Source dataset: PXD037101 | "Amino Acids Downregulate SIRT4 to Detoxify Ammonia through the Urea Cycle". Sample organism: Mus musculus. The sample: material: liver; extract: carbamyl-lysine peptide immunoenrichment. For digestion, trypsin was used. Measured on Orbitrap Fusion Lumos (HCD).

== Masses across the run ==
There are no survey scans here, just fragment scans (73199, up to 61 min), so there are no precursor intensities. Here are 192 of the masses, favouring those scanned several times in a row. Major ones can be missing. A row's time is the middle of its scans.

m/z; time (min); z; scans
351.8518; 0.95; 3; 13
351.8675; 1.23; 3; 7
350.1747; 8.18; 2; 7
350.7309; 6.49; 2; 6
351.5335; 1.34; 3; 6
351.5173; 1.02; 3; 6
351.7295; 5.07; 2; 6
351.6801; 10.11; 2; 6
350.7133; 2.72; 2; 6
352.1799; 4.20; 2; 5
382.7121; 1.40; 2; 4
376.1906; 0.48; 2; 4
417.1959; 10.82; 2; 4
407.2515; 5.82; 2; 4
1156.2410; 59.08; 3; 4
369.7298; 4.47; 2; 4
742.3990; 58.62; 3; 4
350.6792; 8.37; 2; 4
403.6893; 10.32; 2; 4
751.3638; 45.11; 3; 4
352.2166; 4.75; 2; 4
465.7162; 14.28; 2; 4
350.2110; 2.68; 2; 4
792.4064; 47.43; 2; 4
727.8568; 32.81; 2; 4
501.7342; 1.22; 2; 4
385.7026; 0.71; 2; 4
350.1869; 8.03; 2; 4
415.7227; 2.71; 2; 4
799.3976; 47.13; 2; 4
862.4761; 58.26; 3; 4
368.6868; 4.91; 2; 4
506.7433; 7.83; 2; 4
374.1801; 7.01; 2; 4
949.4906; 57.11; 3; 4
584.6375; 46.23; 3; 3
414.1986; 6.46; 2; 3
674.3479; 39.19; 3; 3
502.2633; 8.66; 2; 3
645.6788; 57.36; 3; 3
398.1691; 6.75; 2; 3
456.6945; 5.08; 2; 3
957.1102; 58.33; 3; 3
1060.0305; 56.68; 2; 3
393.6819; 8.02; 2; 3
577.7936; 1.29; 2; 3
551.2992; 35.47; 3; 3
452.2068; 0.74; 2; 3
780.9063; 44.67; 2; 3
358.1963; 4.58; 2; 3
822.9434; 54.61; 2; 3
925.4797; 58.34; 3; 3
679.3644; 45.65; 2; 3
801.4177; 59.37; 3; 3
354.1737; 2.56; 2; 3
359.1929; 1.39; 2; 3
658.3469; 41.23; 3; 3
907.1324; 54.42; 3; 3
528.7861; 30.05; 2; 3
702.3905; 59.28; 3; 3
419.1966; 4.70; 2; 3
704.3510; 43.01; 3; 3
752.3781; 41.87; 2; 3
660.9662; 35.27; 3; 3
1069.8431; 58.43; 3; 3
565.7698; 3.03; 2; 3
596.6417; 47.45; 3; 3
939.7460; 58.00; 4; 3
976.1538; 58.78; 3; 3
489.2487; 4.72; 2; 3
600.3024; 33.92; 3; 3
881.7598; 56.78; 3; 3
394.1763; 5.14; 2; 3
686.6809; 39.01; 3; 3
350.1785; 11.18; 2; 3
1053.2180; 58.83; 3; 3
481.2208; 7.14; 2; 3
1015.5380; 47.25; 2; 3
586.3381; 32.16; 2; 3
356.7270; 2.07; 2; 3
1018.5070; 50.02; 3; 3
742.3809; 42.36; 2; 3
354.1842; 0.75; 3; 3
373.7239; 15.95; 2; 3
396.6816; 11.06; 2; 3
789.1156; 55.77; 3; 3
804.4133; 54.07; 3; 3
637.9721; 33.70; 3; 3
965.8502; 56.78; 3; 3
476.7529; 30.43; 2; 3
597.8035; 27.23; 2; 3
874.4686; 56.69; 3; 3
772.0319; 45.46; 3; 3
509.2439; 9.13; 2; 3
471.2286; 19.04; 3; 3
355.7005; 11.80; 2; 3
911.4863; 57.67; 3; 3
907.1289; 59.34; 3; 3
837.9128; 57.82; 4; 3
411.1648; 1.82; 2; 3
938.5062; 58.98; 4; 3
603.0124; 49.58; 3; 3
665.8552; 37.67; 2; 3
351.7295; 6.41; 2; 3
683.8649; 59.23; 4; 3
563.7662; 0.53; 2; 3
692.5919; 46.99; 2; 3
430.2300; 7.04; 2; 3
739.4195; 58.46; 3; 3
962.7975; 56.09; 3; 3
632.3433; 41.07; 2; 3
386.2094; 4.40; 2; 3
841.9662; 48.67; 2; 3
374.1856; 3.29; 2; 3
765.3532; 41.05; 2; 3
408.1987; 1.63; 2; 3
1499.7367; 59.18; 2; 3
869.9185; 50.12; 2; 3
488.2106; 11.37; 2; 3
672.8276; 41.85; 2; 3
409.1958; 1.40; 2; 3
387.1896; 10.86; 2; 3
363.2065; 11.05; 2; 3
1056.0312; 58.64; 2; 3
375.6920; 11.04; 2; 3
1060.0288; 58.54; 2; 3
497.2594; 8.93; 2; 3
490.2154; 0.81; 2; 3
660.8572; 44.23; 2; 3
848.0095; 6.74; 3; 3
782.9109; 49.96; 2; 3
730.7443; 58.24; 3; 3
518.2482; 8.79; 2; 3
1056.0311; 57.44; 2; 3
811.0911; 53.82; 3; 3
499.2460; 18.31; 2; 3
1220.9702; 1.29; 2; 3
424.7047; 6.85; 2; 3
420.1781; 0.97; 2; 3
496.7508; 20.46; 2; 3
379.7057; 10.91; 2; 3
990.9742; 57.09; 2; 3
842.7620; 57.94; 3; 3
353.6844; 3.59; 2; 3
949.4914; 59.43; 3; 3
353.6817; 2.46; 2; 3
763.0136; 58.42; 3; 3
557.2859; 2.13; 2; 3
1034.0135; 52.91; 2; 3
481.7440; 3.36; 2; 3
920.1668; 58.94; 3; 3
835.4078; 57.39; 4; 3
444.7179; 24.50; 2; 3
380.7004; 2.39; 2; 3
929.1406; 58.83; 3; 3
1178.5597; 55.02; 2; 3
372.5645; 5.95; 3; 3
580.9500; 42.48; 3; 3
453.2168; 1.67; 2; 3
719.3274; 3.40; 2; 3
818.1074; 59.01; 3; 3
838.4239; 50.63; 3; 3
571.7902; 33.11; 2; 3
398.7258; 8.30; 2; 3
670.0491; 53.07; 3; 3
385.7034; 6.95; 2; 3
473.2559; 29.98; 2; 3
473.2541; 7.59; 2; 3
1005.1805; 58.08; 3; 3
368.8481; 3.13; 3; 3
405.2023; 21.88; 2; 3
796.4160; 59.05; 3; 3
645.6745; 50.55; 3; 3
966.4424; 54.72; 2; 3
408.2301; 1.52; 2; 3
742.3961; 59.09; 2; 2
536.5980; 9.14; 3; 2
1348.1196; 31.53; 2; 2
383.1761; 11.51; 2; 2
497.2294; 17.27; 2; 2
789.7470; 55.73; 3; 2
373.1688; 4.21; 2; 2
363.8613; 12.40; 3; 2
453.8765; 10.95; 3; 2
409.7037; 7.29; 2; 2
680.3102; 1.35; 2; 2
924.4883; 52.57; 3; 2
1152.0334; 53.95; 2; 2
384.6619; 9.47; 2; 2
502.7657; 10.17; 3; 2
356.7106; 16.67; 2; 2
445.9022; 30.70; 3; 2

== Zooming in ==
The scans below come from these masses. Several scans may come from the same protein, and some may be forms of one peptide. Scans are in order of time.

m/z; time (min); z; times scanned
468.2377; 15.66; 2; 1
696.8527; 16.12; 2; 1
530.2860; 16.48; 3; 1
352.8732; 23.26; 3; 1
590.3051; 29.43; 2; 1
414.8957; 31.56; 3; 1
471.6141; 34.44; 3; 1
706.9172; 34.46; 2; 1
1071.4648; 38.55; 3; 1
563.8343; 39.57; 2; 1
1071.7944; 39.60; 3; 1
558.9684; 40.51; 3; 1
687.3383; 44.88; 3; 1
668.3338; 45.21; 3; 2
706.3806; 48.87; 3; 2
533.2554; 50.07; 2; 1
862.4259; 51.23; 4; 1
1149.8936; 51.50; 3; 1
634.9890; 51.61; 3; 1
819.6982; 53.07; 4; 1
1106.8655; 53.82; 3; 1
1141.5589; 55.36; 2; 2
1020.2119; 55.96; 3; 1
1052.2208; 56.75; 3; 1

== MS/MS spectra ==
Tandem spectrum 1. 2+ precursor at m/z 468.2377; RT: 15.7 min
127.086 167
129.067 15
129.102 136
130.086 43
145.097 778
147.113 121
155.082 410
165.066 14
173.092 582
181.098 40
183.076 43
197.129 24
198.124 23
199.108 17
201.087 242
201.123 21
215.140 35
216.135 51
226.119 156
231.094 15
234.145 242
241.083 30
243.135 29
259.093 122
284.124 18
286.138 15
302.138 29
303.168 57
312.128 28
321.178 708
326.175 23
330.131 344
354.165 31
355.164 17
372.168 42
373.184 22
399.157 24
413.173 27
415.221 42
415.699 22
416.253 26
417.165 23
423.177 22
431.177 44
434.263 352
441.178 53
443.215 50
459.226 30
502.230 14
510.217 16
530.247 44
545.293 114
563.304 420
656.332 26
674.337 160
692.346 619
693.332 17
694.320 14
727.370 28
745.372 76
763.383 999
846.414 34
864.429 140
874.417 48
Interpreted peaks: 763.383: y7, 145.097: a2, 321.178: y3, 692.346: y6, 173.092: b2, 563.304: y5, 155.082: b2-H2O, 434.263: y4, 330.131: internal AEE, 201.087: internal AE, 234.145: y2, 674.337: y6-H2O, 226.119: b3-H2O, 864.429: y8, 129.102: y1-H2O, 259.093: internal EE, 147.113: y1, 545.293: y5-H2O, 745.372: y7-H2O, 303.168: y3-H2O, 216.135: a3, 443.215: internal AEEI, 431.177: internal TAEE, 183.076: internal AE-H2O, 130.086: y1-NH3, 215.140: internal EI-CO, 846.414: y8-H2O, 241.083: internal EE-H2O, 243.135: internal EI, 416.253: y4-H2O, 201.123: internal IS, 355.164: b4-H2O
Match: ATAEEISSK
Estimated confidence: 0.99
From: 2,4-dienoyl-CoA reductase [(3E)-enoyl-CoA-producing], mitochondrial (Decr1, Q9CQ62)

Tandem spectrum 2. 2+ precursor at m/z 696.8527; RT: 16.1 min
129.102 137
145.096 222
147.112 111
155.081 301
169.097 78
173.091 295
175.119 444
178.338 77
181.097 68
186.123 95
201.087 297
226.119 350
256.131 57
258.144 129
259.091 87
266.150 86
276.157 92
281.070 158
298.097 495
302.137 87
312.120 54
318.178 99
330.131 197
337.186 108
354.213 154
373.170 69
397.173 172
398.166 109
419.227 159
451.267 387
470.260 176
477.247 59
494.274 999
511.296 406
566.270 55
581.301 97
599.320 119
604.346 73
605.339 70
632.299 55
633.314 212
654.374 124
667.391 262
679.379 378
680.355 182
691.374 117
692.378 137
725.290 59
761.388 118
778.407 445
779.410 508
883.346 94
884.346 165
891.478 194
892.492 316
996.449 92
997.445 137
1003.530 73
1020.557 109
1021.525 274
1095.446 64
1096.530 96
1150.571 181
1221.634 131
Compared with scan 1, the neutral mass is about 457.23 Da heavier. Shared peaks include that scan's b2 and y1. Shifted by that mass: that scan's y2 to 691.374 (y6 here), y3 to 778.407 (y7 here), y4 to 891.478 (y8 here).
Interpreted peaks: 778.407: y7, 226.119: b3-H2O, 155.081: b2-H2O, 173.091: b2, 145.096: a2, 330.131: internal AEE, 891.478: y8, 419.227: y4, 129.102: y1-H2O, 761.388: y7-NH3, 691.374: y6, 147.112: y1, 337.186: y6-H2O++, 318.178: y3, 302.137: internal TAE, 604.346: y5, 373.170: b4, 312.120: internal AEE-H2O
Match: ATAEEISSK(cam)TGNK
Estimated confidence: 0.90
From: 2,4-dienoyl-CoA reductase [(3E)-enoyl-CoA-producing], mitochondrial (Decr1, Q9CQ62)

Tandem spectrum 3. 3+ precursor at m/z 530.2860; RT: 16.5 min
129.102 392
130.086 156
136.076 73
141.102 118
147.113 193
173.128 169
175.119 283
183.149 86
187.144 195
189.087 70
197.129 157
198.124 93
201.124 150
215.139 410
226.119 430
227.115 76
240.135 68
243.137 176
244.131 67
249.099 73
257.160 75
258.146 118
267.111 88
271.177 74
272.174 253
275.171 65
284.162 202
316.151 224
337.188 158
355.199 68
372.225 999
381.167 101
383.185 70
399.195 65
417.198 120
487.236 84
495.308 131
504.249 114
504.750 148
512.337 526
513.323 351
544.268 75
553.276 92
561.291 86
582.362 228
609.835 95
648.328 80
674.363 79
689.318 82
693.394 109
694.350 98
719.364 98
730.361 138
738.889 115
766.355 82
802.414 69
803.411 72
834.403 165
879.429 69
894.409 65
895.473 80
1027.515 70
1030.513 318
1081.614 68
Interpreted peaks: 372.225: y3, 215.139: a2, 129.102: y1-H2O, 582.362: y5, 147.113: y1, 243.137: b2, 130.086: y1-NH3, 258.146: y2-NH3, 504.249: b8++, 693.394: y6-NH3, 257.160: y2-H2O, 544.268: b9-NH3++, 879.429: b7, 355.199: y3-NH3, 275.171: y2
Match: IEEHNAK(cam)QPLPQK
Estimated confidence: 0.65
Alternative assignments: IEEH(cam)NAKQPLPQK (prob. 0.05); other (prob. 0.30)
From: Ketohexokinase (Khk, P97328), if the peptide is right

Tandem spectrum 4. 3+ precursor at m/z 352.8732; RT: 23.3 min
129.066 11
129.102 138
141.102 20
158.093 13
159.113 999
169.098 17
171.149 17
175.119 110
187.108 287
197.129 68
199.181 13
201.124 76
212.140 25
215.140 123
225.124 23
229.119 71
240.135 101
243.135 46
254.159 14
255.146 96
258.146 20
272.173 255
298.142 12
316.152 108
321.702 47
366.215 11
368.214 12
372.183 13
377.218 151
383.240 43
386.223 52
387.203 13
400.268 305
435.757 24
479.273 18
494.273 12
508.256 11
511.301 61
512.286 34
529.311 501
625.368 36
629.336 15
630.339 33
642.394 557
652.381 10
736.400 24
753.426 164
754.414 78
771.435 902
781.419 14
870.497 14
Interpreted peaks: 159.113: a2, 771.435: y6, 642.394: y5, 529.311: y4, 400.268: y3, 187.108: b2, 272.173: y2, 753.426: y6-H2O, 377.218: y6-H2O++, 215.140: internal EI-CO, 175.119: y1, 316.152: internal SVE, 240.135: internal EK-H2O, 255.146: y2-NH3, 754.414: y6-NH3, 201.124: internal VE-CO, 229.119: internal VE, 511.301: y4-H2O, 386.223: y6++, 321.702: y5++, 243.135: internal EI, 383.240: y3-NH3, 625.368: y5-NH3, 512.286: y4-NH3, 435.757: y7++, 225.124: internal EI-H2O, 258.146: internal EK, 479.273: y8++, 169.098: b2-H2O, 158.093: y1-NH3, 298.142: internal SVE-H2O
Match: VSVEIEKPR
Estimated confidence: 0.99
From: Ketohexokinase (Khk, P97328)

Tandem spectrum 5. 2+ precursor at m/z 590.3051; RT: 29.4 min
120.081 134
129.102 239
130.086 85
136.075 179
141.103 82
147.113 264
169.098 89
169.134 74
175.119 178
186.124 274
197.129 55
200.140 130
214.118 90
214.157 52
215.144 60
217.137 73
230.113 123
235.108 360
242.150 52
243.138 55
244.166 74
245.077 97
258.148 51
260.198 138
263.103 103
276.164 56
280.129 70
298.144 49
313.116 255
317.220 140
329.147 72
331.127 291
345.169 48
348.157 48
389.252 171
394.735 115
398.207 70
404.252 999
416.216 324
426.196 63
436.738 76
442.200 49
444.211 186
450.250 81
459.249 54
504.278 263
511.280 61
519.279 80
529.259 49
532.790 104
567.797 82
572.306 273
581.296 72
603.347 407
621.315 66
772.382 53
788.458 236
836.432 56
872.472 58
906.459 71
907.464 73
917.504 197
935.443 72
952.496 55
Interpreted peaks: 603.347: y5, 235.108: a2, 504.278: y4, 788.458: y6, 917.504: y7, 444.211: b7-NH3++, 175.119: y1, 389.252: y3, 120.081: imm F, 394.735: y6++, 532.790: y8++, 263.103: b2, 450.250: y7-H2O++, 581.296: prec-H2O++, 280.129: b4-H2O++, 276.164: y2, 459.249: y7++, 529.259: internal EK(cam)VD
Match: DFEK(cam)VDLTR
Estimated confidence: 0.75
Alternative assignments: other (prob. 0.25)
From: Ketohexokinase (Khk, P97328), if the peptide is right

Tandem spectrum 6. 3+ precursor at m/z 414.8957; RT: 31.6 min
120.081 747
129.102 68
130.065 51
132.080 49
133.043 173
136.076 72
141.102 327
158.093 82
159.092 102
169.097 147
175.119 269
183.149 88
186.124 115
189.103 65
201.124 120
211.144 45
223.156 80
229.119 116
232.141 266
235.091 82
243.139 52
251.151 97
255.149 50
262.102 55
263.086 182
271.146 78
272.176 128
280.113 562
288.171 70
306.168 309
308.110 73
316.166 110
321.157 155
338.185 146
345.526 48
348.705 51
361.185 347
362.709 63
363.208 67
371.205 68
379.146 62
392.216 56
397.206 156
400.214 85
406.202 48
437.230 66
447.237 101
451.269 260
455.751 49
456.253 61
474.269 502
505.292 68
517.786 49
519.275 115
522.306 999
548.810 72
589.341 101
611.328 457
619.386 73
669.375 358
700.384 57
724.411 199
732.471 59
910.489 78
Interpreted peaks: 120.081: imm F, 474.269: y4, 611.328: y5, 361.185: y3, 306.168: y5++, 175.119: y1, 232.141: y2, 724.411: y6, 519.275: b3, 316.166: b2-NH3, 159.092: imm W, 447.237: y7-NH3++, 158.093: y1-NH3, 910.489: y7, 437.230: internal WIH, 362.709: y6++, 456.253: y4-H2O, 455.751: y7++
Match: FK(cam)WIHIEGR
Estimated confidence: 0.65
Alternative assignments: (cam)-FKWIHIEGR (prob. 0.05); other (prob. 0.30)
From: Ketohexokinase (Khk, P97328), if the peptide is right

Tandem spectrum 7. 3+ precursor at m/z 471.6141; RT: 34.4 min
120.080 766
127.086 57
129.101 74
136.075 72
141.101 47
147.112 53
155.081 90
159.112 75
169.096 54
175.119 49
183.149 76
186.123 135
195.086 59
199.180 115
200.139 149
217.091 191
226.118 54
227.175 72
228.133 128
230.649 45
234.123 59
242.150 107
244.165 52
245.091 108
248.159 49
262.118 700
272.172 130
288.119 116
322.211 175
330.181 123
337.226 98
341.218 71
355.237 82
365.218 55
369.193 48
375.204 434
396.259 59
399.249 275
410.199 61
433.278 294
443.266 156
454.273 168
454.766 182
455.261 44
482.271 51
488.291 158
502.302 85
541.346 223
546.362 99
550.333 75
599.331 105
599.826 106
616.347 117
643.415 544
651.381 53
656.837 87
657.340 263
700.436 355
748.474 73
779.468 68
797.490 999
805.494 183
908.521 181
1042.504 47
Interpreted peaks: 797.490: y7, 120.080: imm F, 262.118: b2, 643.415: y5, 375.204: b3, 700.436: y6, 433.278: y3, 399.249: y7++, 454.766: y8-NH3++, 908.521: y8-NH3, 322.211: y5++, 454.273: y8-H2O++, 488.291: b4, 200.139: internal NI-CO, 228.133: internal NI, 616.347: b5, 199.180: internal II-CO, 245.091: b2-NH3, 242.150: internal IQ, 546.362: y4, 155.081: internal PG, 355.237: internal IIQ, 550.333: internal PGPIK(cam), 129.101: y1-H2O, 227.175: internal II, 341.218: internal NII, 396.259: internal PIK(cam), 234.123: a2, 127.086: internal PG-CO, 365.218: internal PGPI, 226.118: internal QP, 651.381: internal PGPIK(cam)T, 147.112: y1, 248.159: y2
Match: FNIIQPGPIK(cam)TK
Estimated confidence: 0.90
From: 2,4-dienoyl-CoA reductase [(3E)-enoyl-CoA-producing], mitochondrial (Decr1, Q9CQ62)

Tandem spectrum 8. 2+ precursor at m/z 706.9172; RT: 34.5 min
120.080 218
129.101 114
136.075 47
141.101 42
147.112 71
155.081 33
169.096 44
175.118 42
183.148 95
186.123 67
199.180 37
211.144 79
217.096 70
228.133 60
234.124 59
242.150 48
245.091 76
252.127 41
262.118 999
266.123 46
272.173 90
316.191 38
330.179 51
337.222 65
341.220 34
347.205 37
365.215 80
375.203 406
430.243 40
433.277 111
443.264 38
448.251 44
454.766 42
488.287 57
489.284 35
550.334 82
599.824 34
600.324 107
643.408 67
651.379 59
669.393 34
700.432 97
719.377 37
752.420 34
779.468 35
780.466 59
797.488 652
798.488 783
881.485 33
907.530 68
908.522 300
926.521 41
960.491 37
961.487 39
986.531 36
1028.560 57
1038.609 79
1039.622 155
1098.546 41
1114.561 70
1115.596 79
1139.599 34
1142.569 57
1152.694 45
Same neutral mass as scan 7, at another charge and at about the same time. Shared peaks include scan 7's b2, b3, b4, y1, y3, y5, y6 and y7.
Interpreted peaks: 262.118: b2, 797.488: y7, 375.203: b3, 908.522: y8-NH3, 120.080: imm F, 129.101: y1-H2O, 433.277: y3, 700.432: y6, 183.148: internal PI-CO, 550.334: internal PGPIK(cam), 211.144: internal PI, 245.091: b2-NH3, 147.112: y1, 907.530: y8-H2O, 643.408: y5, 228.133: internal NI, 234.124: a2, 780.466: y7-NH3, 651.379: internal PGPIK(cam)T, 488.287: b4, 242.150: internal IQ, 454.766: y8-NH3++, 347.205: a3, 341.220: internal NII, 155.081: internal PG
Match: FNIIQPGPIK(cam)TK
Estimated confidence: 0.75
Alternative assignments: other (prob. 0.25)
From: 2,4-dienoyl-CoA reductase [(3E)-enoyl-CoA-producing], mitochondrial (Decr1, Q9CQ62), if the peptide is right

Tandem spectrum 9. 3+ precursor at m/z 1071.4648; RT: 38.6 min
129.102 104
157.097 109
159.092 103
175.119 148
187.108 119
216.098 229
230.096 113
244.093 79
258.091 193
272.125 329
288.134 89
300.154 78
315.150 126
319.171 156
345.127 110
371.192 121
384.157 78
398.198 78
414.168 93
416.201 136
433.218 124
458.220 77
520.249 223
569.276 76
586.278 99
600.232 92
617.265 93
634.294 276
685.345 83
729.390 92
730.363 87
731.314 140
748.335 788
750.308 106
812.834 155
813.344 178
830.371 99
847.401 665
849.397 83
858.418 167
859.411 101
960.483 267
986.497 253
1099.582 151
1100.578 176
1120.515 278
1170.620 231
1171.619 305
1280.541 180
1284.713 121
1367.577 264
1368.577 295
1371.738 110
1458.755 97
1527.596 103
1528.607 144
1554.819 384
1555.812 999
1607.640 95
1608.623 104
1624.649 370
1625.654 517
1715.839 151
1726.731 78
Interpreted peaks: 748.335: y7, 847.401: y8, 1625.654: y14 isotope, 1624.649: y14, 272.125: b3, 1368.577: y12 isotope, 1120.515: y10, 634.294: y6, 960.483: y9, 1367.577: y12, 216.098: internal SQ, 520.249: y5, 258.091: internal PC(cam), 1280.541: y11, 319.171: y3, 812.834: y14++, 175.119: y1, 1528.607: y13 isotope, 731.314: y7-NH3, 433.218: y4, 371.192: b4, 187.108: internal VS, 230.096: internal PC(cam)-CO, 157.097: b2, 129.102: a2, 159.092: imm W, 1527.596: y13, 830.371: y8-NH3, 586.278: b6, 1607.640: y14-NH3, 617.265: y6-NH3, 288.134: internal TW, 685.345: b7, 458.220: b5
Match: GVDVSQVTWQSQGDTPC(cam)SC(cam)C(cam)IVNNSNGSR
Estimated confidence: 0.99
From: Ketohexokinase (Khk, P97328)
Further peaks fit a co-eluting peptide: IADQC(cam)PSSLAIQENANALAR, charge 2, m/z 1071.53; its peaks: 300.154: b3, 986.497: y9, 1099.582: y10, 1170.620: y11, 1554.819: y15

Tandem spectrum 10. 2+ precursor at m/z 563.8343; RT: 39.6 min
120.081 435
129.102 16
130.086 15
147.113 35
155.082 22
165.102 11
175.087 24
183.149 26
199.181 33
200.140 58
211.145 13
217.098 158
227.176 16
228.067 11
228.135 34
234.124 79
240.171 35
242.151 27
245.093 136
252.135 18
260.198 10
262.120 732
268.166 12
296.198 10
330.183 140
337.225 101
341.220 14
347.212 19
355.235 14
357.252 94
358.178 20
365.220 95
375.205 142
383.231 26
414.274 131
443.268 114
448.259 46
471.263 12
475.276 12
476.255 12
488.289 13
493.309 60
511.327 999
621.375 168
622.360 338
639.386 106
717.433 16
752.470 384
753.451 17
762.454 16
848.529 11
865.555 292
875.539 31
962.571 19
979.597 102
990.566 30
Against scan 7, this peptide measures about 286.17 Da lighter. Shared peaks include scan 7's b2, b3, b4 and y1. Shifted by that mass: that scan's y4 to 260.198 (y2 here), y5 to 357.252 (y3 here), y6 to 414.274 (y4 here), y7 to 511.327 (y5 here).
Interpreted peaks: 511.327: y5, 262.120: b2, 120.081: imm F, 752.470: y7, 622.360: y6-NH3, 865.555: y8, 375.205: b3, 245.093: b2-NH3, 414.274: y4, 639.386: y6, 979.597: y9, 365.220: internal PGPI, 357.252: y3, 234.124: a2, 200.140: internal NI-CO, 147.113: y1, 228.135: internal NI, 199.181: internal II-CO, 242.151: internal IQ, 183.149: internal PI-CO, 155.082: internal PG, 358.178: b3-NH3, 962.571: y9-NH3, 347.212: a3, 252.135: internal PGP, 227.176: internal II, 129.102: y1-H2O, 130.086: y1-NH3, 355.235: internal IIQ, 341.220: internal NII, 211.145: internal PI, 488.289: b4, 268.166: internal GPI, 471.263: b4-NH3, 848.529: y8-NH3, 260.198: y2
Match: FNIIQPGPIK
Estimated confidence: 0.99
From: 2,4-dienoyl-CoA reductase [(3E)-enoyl-CoA-producing], mitochondrial (Decr1, Q9CQ62)

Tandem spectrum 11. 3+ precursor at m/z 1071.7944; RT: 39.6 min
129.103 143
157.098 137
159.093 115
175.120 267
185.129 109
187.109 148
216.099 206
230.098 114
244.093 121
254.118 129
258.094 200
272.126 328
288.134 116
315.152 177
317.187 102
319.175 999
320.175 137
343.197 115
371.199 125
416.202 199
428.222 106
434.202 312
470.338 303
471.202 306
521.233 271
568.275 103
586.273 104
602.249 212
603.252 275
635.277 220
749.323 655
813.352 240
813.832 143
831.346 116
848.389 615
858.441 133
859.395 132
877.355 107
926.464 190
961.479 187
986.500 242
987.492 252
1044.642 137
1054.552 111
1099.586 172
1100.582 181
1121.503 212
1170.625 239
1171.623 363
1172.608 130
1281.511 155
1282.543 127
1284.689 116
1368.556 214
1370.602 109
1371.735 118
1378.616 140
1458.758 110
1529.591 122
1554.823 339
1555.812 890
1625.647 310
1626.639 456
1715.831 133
Compared with scan 9, this peptide measures about 0.99 Da heavier. Recurring here: scan 9's b2, b3, b4, y1 and y3. Moved by the same mass: scan 9's y4 to 434.202, y5 to 521.233, y6 to 635.277, y7 to 749.323, y8 to 848.389.
Interpreted peaks: 319.175: y3, 749.323: y7, 848.389: y8, 1626.639: y14 isotope, 272.126: b3, 434.202: y4, 1625.647: y14, 521.233: y5, 175.120: y1, 635.277: y6, 1368.556: y12, 1121.503: y10, 216.099: internal SQ, 258.094: internal PC(cam), 961.479: y9, 187.109: internal VS, 129.103: a2, 157.098: b2, 254.118: b3-H2O, 371.199: b4, 288.134: internal TW, 343.197: a4, 159.093: imm W, 230.098: internal PC(cam)-CO, 568.275: b6-H2O
Match: GVDVSQVTWQSQGDTPC(cam)SC(cam)C(cam)IVNNSN(deam)GSR
Estimated confidence: 0.99
From: Ketohexokinase (Khk, P97328)

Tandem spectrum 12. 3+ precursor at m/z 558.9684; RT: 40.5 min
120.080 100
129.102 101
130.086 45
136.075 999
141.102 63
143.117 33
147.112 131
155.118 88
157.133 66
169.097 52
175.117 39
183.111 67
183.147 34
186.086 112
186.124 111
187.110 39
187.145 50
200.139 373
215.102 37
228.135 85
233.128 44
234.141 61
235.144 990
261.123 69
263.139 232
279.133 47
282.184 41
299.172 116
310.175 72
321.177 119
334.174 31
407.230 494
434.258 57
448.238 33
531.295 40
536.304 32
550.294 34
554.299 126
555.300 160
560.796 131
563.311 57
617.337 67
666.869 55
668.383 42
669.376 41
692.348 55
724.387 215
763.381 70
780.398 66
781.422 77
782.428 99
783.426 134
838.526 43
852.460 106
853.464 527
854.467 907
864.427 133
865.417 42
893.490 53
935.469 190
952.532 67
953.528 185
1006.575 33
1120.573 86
Compared with scan 1, this peptide measures about 739.42 Da heavier. Shared peaks include that scan's y1, y2, y3, y4, y5, y6, y7 and y8.
Interpreted peaks: 200.139: a2, 724.387: y13++, 935.469: y9, 864.427: y8, 147.112: y1, 560.796: y10++, 321.177: y3, 129.102: y1-H2O, 1120.573: y10, 228.135: b2, 763.381: y7, 617.337: y11++, 234.141: y2, 434.258: y4, 563.311: y5, 692.348: y6, 666.869: y12++, 130.086: y1-NH3
Match: NIDVLK(cam)ATAEEISSK
Estimated confidence: 0.90
From: 2,4-dienoyl-CoA reductase [(3E)-enoyl-CoA-producing], mitochondrial (Decr1, Q9CQ62)

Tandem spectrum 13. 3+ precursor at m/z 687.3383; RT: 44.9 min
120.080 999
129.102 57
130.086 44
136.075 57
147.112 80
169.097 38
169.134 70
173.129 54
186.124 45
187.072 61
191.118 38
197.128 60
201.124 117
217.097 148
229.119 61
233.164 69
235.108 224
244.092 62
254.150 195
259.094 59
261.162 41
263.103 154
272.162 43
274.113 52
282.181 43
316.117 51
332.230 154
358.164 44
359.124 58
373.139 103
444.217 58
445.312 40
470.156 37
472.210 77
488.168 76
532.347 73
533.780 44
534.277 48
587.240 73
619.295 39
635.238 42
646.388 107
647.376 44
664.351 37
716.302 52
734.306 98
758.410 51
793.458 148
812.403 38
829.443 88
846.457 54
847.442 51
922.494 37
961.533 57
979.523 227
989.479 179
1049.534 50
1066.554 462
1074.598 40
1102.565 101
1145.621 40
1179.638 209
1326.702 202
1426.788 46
Interpreted peaks: 120.080: imm F, 1066.554: y9, 979.523: y8, 235.108: a2, 1179.638: y10, 1326.702: y11, 263.103: b2, 332.230: y2, 793.458: y6, 201.124: internal LS, 646.388: y5, 734.306: b7, 147.112: y1, 532.347: y4, 233.164: internal FL-CO, 244.092: internal GGE, 187.072: internal GE, 229.119: internal EV, 259.094: internal EE, 129.102: y1-H2O, 173.129: internal LS-CO, 1049.534: y9-NH3, 534.277: y9++ isotope, 533.780: y9++, 358.164: internal EEV, 130.086: y1-NH3, 635.238: b6, 261.162: internal FL, 445.312: y3, 922.494: y7
Match: FDGGEEVFLSGEFNSLK(cam)K
Estimated confidence: 0.90
From: 2,4-dienoyl-CoA reductase [(3E)-enoyl-CoA-producing], mitochondrial (Decr1, Q9CQ62)

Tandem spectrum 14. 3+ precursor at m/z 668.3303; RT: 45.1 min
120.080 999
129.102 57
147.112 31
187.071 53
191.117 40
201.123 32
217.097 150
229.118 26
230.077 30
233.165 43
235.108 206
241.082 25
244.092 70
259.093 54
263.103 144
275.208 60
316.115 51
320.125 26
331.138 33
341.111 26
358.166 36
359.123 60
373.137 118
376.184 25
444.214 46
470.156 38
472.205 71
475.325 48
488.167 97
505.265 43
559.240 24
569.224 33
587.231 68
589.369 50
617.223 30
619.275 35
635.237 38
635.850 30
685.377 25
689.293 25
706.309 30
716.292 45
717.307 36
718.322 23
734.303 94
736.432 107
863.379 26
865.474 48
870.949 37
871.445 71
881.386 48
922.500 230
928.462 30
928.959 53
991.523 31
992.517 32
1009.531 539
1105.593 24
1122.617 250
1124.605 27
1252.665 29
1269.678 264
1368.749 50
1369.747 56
Against scan 13, the neutral mass is about 57.02 Da lighter. Shared peaks include scan 13's b2, b6, b7 and y1. Shifted by that mass: scan 13's y2 to 275.208, y4 to 475.325, y5 to 589.369, y6 to 736.432, y7 to 865.474.
Interpreted peaks: 120.080: imm F, 1009.531: y9, 1269.678: y11, 1122.617: y10, 922.500: y8, 235.108: a2, 263.103: b2, 373.137: internal GGEE, 736.432: y6, 734.303: b7, 871.445: y16++ isotope, 244.092: internal GGE, 359.123: internal DGGE, 275.208: y2, 129.102: y1-H2O, 1369.747: y12 isotope, 259.093: internal EE, 928.959: y17++ isotope, 187.071: internal GE, 316.115: internal GEE, 1368.749: y12, 589.369: y5, 475.325: y4, 865.474: y7, 716.292: b7-H2O, 505.265: y9++, 635.237: b6, 870.949: y16++, 992.517: y9-NH3, 201.123: internal LS, 991.523: y9-H2O, 147.112: y1, 230.077: internal DGG, 617.223: b6-H2O, 928.462: y17++, 706.309: a7, 1252.665: y11-NH3, 320.125: b3, 229.118: internal EV, 376.184: internal EVF, 241.082: internal EE-H2O, 1105.593: y10-NH3
Match: FDGGEEVFLSGEFNSLKK
Estimated confidence: 0.99
From: 2,4-dienoyl-CoA reductase [(3E)-enoyl-CoA-producing], mitochondrial (Decr1, Q9CQ62)

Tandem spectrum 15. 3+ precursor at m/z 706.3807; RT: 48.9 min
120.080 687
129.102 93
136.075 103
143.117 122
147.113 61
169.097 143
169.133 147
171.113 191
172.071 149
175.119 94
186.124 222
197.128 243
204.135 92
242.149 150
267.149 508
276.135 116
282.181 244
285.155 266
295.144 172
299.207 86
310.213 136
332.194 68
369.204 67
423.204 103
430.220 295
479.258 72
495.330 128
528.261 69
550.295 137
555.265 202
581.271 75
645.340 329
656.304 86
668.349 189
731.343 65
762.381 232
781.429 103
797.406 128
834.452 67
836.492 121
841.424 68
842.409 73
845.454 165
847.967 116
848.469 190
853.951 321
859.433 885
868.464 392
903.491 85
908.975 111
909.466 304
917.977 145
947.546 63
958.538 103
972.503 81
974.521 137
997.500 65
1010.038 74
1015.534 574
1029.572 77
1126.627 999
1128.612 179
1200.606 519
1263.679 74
Interpreted peaks: 859.433: y8, 120.080: imm F, 1200.606: y11, 267.149: a2, 430.220: y8++, 762.381: y7, 186.124: y2-H2O, 848.469: y15++ isotope, 295.144: b2, 550.295: y5, 310.213: internal PVL, 495.330: internal PVLK(cam), 847.967: y15++, 423.204: b3, 129.102: y1-H2O, 204.135: y2, 656.304: internal PPDAFQ, 903.491: y16-NH3++, 972.503: y9, 842.409: y8-NH3, 479.258: y4, 841.424: y8-H2O, 332.194: y3, 147.113: y1
Match: FFQPVLK(cam)PMLPPDAFQGK
Estimated confidence: 0.70
Alternative assignments: other (prob. 0.30)
From: 2,4-dienoyl-CoA reductase [(3E)-enoyl-CoA-producing], mitochondrial (Decr1, Q9CQ62), if the peptide is right

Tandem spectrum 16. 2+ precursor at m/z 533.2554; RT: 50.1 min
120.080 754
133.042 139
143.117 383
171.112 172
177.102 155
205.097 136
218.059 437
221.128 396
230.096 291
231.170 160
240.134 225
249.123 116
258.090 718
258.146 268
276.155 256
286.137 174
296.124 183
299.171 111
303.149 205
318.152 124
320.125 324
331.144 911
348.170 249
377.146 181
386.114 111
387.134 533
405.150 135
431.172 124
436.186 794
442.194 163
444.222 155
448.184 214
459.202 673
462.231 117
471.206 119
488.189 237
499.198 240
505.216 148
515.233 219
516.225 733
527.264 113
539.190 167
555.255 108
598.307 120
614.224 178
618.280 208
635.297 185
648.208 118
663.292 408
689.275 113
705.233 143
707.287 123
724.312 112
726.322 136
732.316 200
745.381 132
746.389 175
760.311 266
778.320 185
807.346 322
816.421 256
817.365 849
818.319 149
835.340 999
Interpreted peaks: 835.340: b8, 331.144: b3, 120.080: imm F, 516.225: b5, 459.202: b4, 218.059: b2, 663.292: b6, 320.125: internal GFD, 807.346: a8, 760.311: b7-H2O, 499.198: b5-NH3, 448.184: internal QGFD, 303.149: a3, 635.297: a6, 778.320: b7, 377.146: internal GFDG, 231.170: y2, 818.319: b8-NH3, 133.042: a1, 299.171: internal GLQ
Match: C(cam)GLQGFDGIV
Estimated confidence: 0.99
From: Ketohexokinase (Khk, P97328)

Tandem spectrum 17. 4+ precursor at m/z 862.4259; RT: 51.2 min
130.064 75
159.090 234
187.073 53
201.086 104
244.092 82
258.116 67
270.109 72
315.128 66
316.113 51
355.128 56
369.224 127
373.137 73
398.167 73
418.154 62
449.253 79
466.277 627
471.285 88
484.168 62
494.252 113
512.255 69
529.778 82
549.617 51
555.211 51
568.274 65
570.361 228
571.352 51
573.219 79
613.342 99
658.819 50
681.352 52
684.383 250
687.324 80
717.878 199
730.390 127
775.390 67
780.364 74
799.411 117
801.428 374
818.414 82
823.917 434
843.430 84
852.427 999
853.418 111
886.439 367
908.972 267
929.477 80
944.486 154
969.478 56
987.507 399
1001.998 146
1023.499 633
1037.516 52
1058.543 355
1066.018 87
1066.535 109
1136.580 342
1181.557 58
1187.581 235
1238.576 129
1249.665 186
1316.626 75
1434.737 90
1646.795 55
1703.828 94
Interpreted peaks: 852.427: y16++, 1023.499: y9, 466.277: y4, 823.917: y15++, 987.507: b9, 801.428: b8, 886.439: y8, 1058.543: b10, 1136.580: y10, 908.972: y17++, 684.383: y6, 1187.581: b11, 159.090: imm W, 570.361: b6, 717.878: y13++, 1249.665: y11, 944.486: y18++, 1001.998: y19++, 369.224: y3, 730.390: b7, 799.411: y7, 494.252: b9++, 201.086: internal AE, 613.342: y5, 1703.828: y16, 1434.737: y13, 471.285: b5, 1066.018: y21++, 843.430: y16-H2O++, 529.778: b10++, 244.092: internal GAD, 687.324: b13++, 449.253: y4-NH3, 1316.626: b12, 780.364: b15++, 398.167: internal PDGQ, 373.137: internal EGAD, 270.109: internal GPD, 512.255: y9++, 775.390: y14++, 315.128: internal GADA, 418.154: internal C(cam)AW, 187.073: internal EG, 1037.516: y20++, 316.113: internal EEG, 549.617: y15+++, 658.819: b12++
Match: KGATLVC(cam)AWAEEGADALGPDGQLLHSDAFPPPR
Estimated confidence: 0.99
From: Ketohexokinase (Khk, P97328)

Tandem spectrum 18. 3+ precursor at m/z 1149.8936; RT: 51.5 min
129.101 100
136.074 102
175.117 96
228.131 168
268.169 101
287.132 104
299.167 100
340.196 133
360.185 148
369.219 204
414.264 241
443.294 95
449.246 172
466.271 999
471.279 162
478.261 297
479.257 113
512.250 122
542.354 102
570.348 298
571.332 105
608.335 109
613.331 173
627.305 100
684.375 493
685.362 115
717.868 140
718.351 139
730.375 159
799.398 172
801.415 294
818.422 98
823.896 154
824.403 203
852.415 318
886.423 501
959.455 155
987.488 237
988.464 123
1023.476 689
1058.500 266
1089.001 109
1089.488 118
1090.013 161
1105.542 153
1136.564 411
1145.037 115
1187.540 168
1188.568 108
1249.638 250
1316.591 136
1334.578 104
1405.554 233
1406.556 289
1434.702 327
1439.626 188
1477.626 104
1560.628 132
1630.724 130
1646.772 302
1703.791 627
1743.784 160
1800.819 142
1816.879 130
Interpreted peaks: 466.271: y4, 1023.476: y9, 886.423: y8, 684.375: y6, 1136.564: y10, 852.415: y16++, 570.348: b6, 801.415: b8, 1249.638: y11, 987.488: b9, 369.219: y3, 824.403: y15++ isotope, 613.331: y5, 449.246: y4-NH3, 799.398: y7, 471.279: b5, 730.375: b7, 823.896: y15++, 1800.819: b18, 717.868: y13++, 340.196: b4-H2O, 1630.724: b16, 512.250: y9++, 542.354: a6, 299.167: internal GQL, 175.117: y1, 443.294: a5
Match: KGATLVC(cam)AWAEEGADALGPDGQLLHSDAFPPPR picked at isotope +1
Estimated confidence: 0.70
Alternative assignments: KGATLVC(cam)AWAEEGADALGPDGQ(deam)LLHSDAFPPPR (prob. 0.20)
From: Ketohexokinase (Khk, P97328)

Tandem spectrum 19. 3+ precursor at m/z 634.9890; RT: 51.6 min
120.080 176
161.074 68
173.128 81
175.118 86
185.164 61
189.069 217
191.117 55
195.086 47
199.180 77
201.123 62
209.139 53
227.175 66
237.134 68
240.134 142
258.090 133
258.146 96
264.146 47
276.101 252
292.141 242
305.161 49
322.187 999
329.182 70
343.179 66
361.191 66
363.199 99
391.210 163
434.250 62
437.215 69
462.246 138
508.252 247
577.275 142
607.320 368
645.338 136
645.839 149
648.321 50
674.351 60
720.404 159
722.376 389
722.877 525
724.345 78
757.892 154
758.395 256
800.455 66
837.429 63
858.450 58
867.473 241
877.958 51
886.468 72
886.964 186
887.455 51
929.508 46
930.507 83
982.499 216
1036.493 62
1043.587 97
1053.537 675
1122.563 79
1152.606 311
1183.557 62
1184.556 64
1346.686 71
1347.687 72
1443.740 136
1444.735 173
Interpreted peaks: 322.187: y2, 1053.537: y9, 722.877: y13++ isotope, 722.376: y13++, 607.320: y5, 1152.606: y10, 758.395: y14++ isotope, 276.101: b3, 508.252: y4, 292.141: internal PGH, 867.473: y7, 189.069: b2, 982.499: y8, 120.080: imm F, 1444.735: y13 isotope, 391.210: internal PGHV, 720.404: y6, 757.892: y14++, 645.839: y11++ isotope, 240.134: internal GSL-H2O, 577.275: internal PGHVAD, 462.246: internal PGHVA, 645.338: y11++, 1443.740: y13, 258.090: b3-H2O, 258.146: internal GSL, 175.118: y1, 173.128: internal SL-CO, 886.468: y17++, 1347.687: y12 isotope, 1346.686: y12, 329.182: internal GSLA, 437.215: y3, 237.134: internal HV, 161.074: a2, 1184.556: b12 isotope, 1036.493: b11, 1183.557: b12, 201.123: internal SL, 209.139: internal HV-CO, 305.161: y2-NH3, 195.086: internal GH
Match: MGSLAPGHVADFLVADFR
Estimated confidence: 0.99
From: Ketohexokinase (Khk, P97328)

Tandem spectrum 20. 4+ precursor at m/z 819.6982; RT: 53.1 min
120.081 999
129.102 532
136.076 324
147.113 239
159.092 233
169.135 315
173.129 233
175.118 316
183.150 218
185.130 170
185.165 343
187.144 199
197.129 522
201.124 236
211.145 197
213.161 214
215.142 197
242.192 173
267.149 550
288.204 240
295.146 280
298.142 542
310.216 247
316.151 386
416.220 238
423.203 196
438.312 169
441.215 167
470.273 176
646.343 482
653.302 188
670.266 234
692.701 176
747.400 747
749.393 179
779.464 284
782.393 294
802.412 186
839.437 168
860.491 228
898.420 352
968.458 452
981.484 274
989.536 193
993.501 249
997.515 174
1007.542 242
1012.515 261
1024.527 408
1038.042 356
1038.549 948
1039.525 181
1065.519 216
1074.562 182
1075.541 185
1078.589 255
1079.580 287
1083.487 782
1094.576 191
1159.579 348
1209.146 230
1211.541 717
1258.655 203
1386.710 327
Interpreted peaks: 120.081: imm F, 747.400: y9, 267.149: a2, 129.102: y1-H2O, 646.343: y8, 1038.042: y21++, 295.146: b2, 1078.589: y12, 1007.542: y11, 147.113: y1, 860.491: b7, 423.203: b3, 989.536: y20++, 1094.576: y22++, 470.273: b8-H2O++, 839.437: y17-NH3++
Match: FFQPVLKPMLPPDAFQGK(cam)VAFITGGGTGLGK
Estimated confidence: 0.40
Alternative assignments: other (prob. 0.60)
From: 2,4-dienoyl-CoA reductase [(3E)-enoyl-CoA-producing], mitochondrial (Decr1, Q9CQ62), if the peptide is right

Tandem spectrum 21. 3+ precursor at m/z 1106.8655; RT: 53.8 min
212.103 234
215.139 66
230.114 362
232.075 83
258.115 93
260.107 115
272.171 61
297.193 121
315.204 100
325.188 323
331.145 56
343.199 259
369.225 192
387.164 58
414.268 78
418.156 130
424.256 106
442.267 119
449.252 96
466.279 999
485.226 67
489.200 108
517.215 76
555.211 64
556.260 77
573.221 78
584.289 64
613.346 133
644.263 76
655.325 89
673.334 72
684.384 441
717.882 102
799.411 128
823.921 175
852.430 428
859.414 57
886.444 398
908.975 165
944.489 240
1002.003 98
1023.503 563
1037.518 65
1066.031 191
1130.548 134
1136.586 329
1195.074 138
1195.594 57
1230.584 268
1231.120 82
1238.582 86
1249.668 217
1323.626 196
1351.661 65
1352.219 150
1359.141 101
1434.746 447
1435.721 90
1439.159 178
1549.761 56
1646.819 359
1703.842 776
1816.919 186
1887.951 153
Against scan 17, the neutral mass is about 128.10 Da lighter. The peaks in common include that scan's y15++, y16, y16++, y17++, y18++, y19++, y20++ and y21++. Shifted by that mass: that scan's b6 to 442.267 (b5 here), b8 to 673.334 (b7 here), b9 to 859.414 (b8 here).
Interpreted peaks: 466.279: y4, 1703.842: y16, 1023.503: y9, 1434.746: y13, 684.384: y6, 852.430: y16++, 886.444: y8, 230.114: b3, 1646.819: y15, 1136.586: y10, 325.188: b4-H2O, 1230.584: y24++, 343.199: b4, 944.489: y18++, 212.103: b3-H2O, 1249.668: y11, 1323.626: y25++, 369.225: y3, 1066.031: y21++, 1816.919: y17, 1439.159: y27++, 823.921: y15++, 908.975: y17++, 1887.951: y18, 1195.074: y23++, 1130.548: y22++, 613.346: y5, 418.156: internal C(cam)AW, 799.411: y7, 442.267: b5, 260.107: internal VC(cam), 424.256: b5-H2O, 717.882: y13++, 1359.141: y26++, 315.204: a4, 1002.003: y19++, 449.252: y4-NH3, 655.325: b7-H2O, 232.075: internal C(cam)A, 414.268: a5, 673.334: b7, 215.139: internal TL, 1037.518: y20++, 584.289: b6-H2O, 272.171: y2, 387.164: internal WAE, 859.414: b8, 331.145: internal VC(cam)A, 1549.761: y14
Match: GATLVC(cam)AWAEEGADALGPDGQLLHSDAFPPPR
Estimated confidence: 0.99
From: Ketohexokinase (Khk, P97328)

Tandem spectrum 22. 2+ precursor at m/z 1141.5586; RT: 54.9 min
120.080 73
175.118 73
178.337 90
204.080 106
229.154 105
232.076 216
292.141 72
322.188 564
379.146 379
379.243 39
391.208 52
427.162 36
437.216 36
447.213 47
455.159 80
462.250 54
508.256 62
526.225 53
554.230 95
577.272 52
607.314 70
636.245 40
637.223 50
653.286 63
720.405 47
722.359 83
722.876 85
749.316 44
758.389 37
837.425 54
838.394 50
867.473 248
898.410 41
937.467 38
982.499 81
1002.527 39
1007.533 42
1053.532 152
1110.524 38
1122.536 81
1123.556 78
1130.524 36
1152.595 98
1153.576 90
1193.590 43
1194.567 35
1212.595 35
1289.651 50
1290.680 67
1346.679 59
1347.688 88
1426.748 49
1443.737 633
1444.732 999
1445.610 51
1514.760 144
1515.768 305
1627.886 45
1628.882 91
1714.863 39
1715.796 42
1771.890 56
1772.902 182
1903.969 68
Interpreted peaks: 1444.732: y13 isotope, 1443.737: y13, 322.188: y2, 379.146: b3, 1515.768: y14 isotope, 867.473: y7, 232.076: b2, 1772.902: y17 isotope, 1053.532: y9, 1514.760: y14, 204.080: a2, 1152.595: y10, 1628.882: y15 isotope, 1347.688: y12 isotope, 722.359: y13++, 982.499: y8, 175.118: y1, 120.080: imm F, 292.141: internal PGH, 607.314: y5, 508.256: y4, 1346.679: y12, 1771.890: y17, 391.208: internal PGHV, 577.272: internal PGHVAD, 1289.651: y11, 720.405: y6, 1627.886: y15, 749.316: b7-H2O, 1714.863: y16, 437.216: y3
Match: C(cam)AFMGSLAPGHVADFLVADFR picked at isotope +1
Estimated confidence: 0.90
From: Ketohexokinase (Khk, P97328)

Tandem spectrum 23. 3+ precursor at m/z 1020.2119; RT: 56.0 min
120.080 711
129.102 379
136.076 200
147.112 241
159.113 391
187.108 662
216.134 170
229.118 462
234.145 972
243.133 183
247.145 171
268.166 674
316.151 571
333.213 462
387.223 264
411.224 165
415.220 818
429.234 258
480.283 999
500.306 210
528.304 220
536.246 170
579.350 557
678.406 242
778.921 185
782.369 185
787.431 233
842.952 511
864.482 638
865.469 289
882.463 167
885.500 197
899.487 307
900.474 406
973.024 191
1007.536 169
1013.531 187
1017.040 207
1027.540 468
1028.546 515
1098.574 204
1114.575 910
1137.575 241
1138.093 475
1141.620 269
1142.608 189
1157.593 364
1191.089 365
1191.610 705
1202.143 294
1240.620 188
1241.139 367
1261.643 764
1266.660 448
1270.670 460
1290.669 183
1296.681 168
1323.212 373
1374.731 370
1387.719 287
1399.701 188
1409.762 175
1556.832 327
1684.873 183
Interpreted peaks: 480.283: y4, 234.145: y2, 1114.575: y10, 415.220: b4, 1261.643: y11, 120.080: imm F, 268.166: b3-H2O, 187.108: b2, 864.482: y8, 316.151: internal SVE, 579.350: y5, 1028.546: y9 isotope, 842.952: b14++, 1027.540: y9, 229.118: internal VE, 333.213: y3, 159.113: a2, 129.102: y1-H2O, 1374.731: y12, 1191.089: b20++, 1556.832: b13, 899.487: b15++, 865.469: b8-NH3, 387.223: a4, 429.234: internal SVEI, 147.112: y1, 528.304: b5, 500.306: a5, 136.076: imm Y, 973.024: b16++, 1240.620: b21++, 778.921: b13++, 1684.873: b14, 243.133: internal EI, 1409.762: b12, 247.145: internal VF, 216.134: y2-H2O, 1007.536: b17-H2O++, 1296.681: b11
Match: VSVEIEKPREELFQLFSYGEVVFVSK
Estimated confidence: 0.99
From: Ketohexokinase (Khk, P97328)

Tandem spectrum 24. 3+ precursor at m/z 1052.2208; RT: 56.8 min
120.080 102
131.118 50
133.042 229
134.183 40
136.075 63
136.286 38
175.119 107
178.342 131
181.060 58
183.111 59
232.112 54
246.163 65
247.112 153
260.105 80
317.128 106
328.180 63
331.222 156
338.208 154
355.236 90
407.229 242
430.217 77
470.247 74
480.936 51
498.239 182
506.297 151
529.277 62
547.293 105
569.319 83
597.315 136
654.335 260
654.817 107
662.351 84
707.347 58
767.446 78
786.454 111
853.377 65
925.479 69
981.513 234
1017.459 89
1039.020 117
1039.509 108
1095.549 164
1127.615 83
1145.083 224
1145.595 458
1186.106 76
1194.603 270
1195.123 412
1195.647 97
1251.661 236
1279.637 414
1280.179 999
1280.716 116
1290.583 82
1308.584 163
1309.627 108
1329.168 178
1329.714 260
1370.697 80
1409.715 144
Interpreted peaks: 1145.595: y19++ isotope, 1194.603: y20++, 654.335: b6, 981.513: y16++, 133.042: imm C(cam), 1145.083: y19++, 498.239: b4, 1095.549: y18++, 331.222: y2, 338.208: b3, 597.315: b5, 1039.020: y17++, 175.119: y1, 654.817: y10++, 317.128: internal C(cam)VG, 547.293: y4, 1017.459: y8, 1290.583: y10-H2O, 1186.106: y20-NH3++, 470.247: a4, 136.075: imm Y, 529.277: y4-H2O
Match: (pyro)-QILC(cam)VGLVVLDIINVVDKYPEEDTDRR
Estimated confidence: 0.99
From: Ketohexokinase (Khk, P97328)

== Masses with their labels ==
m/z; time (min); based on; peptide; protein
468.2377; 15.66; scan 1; ATAEEISSK; Decr1
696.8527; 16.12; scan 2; ATAEEISSK(cam)TGNK; Decr1
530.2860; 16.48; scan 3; IEEHNAK(cam)QPLPQK (uncertain); Khk, if the peptide is right
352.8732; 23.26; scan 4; VSVEIEKPR; Khk
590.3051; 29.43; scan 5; DFEK(cam)VDLTR (uncertain); Khk, if the peptide is right
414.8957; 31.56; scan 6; FK(cam)WIHIEGR (uncertain); Khk, if the peptide is right
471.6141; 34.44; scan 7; FNIIQPGPIK(cam)TK; Decr1
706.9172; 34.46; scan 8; FNIIQPGPIK(cam)TK (uncertain); Decr1, if the peptide is right
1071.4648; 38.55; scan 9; GVDVSQVTWQSQGDTPC(cam)SC(cam)C(cam)IVNNSNGSR; Khk
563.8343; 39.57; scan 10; FNIIQPGPIK; Decr1
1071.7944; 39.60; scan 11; GVDVSQVTWQSQGDTPC(cam)SC(cam)C(cam)IVNNSN(deam)GSR; Khk
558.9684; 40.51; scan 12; NIDVLK(cam)ATAEEISSK; Decr1
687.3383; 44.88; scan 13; FDGGEEVFLSGEFNSLK(cam)K; Decr1
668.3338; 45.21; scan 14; FDGGEEVFLSGEFNSLKK; Decr1
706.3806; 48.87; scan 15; FFQPVLK(cam)PMLPPDAFQGK (uncertain); Decr1, if the peptide is right
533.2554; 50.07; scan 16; C(cam)GLQGFDGIV; Khk
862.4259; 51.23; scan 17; KGATLVC(cam)AWAEEGADALGPDGQLLHSDAFPPPR; Khk
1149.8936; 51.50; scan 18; KGATLVC(cam)AWAEEGADALGPDGQLLHSDAFPPPR picked at isotope +1 (uncertain); Khk
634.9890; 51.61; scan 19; MGSLAPGHVADFLVADFR; Khk
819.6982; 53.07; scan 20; FFQPVLKPMLPPDAFQGK(cam)VAFITGGGTGLGK (only a guess); Decr1, if the peptide is right
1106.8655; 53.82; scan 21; GATLVC(cam)AWAEEGADALGPDGQLLHSDAFPPPR; Khk
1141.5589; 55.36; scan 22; C(cam)AFMGSLAPGHVADFLVADFR picked at isotope +1; Khk
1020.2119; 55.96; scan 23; VSVEIEKPREELFQLFSYGEVVFVSK; Khk
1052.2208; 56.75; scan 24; (pyro)-QILC(cam)VGLVVLDIINVVDKYPEEDTDRR; Khk

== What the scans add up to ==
- Scans 1, 2, 7, 10, 12, 13 and 14: 6 peptides of 2,4-dienoyl-CoA reductase [(3E)-enoyl-CoA-producing], mitochondrial (Decr1, Q9CQ62). These scans cover residues 92-110, 235-246 and 299-316 of its 335 residues. Scans 8, 15 and 20 may belong here too.
- Scans 4, 9, 11, 16, 17, 18, 19, 21, 22, 23 and 24: 9 peptides of Ketohexokinase (Khk, P97328). These scans cover residues 5-31, 57-77, 80-108, 168-193, 217-249 and 289-298 of its 298 residues. Scans 3, 5 and 6 may belong here too.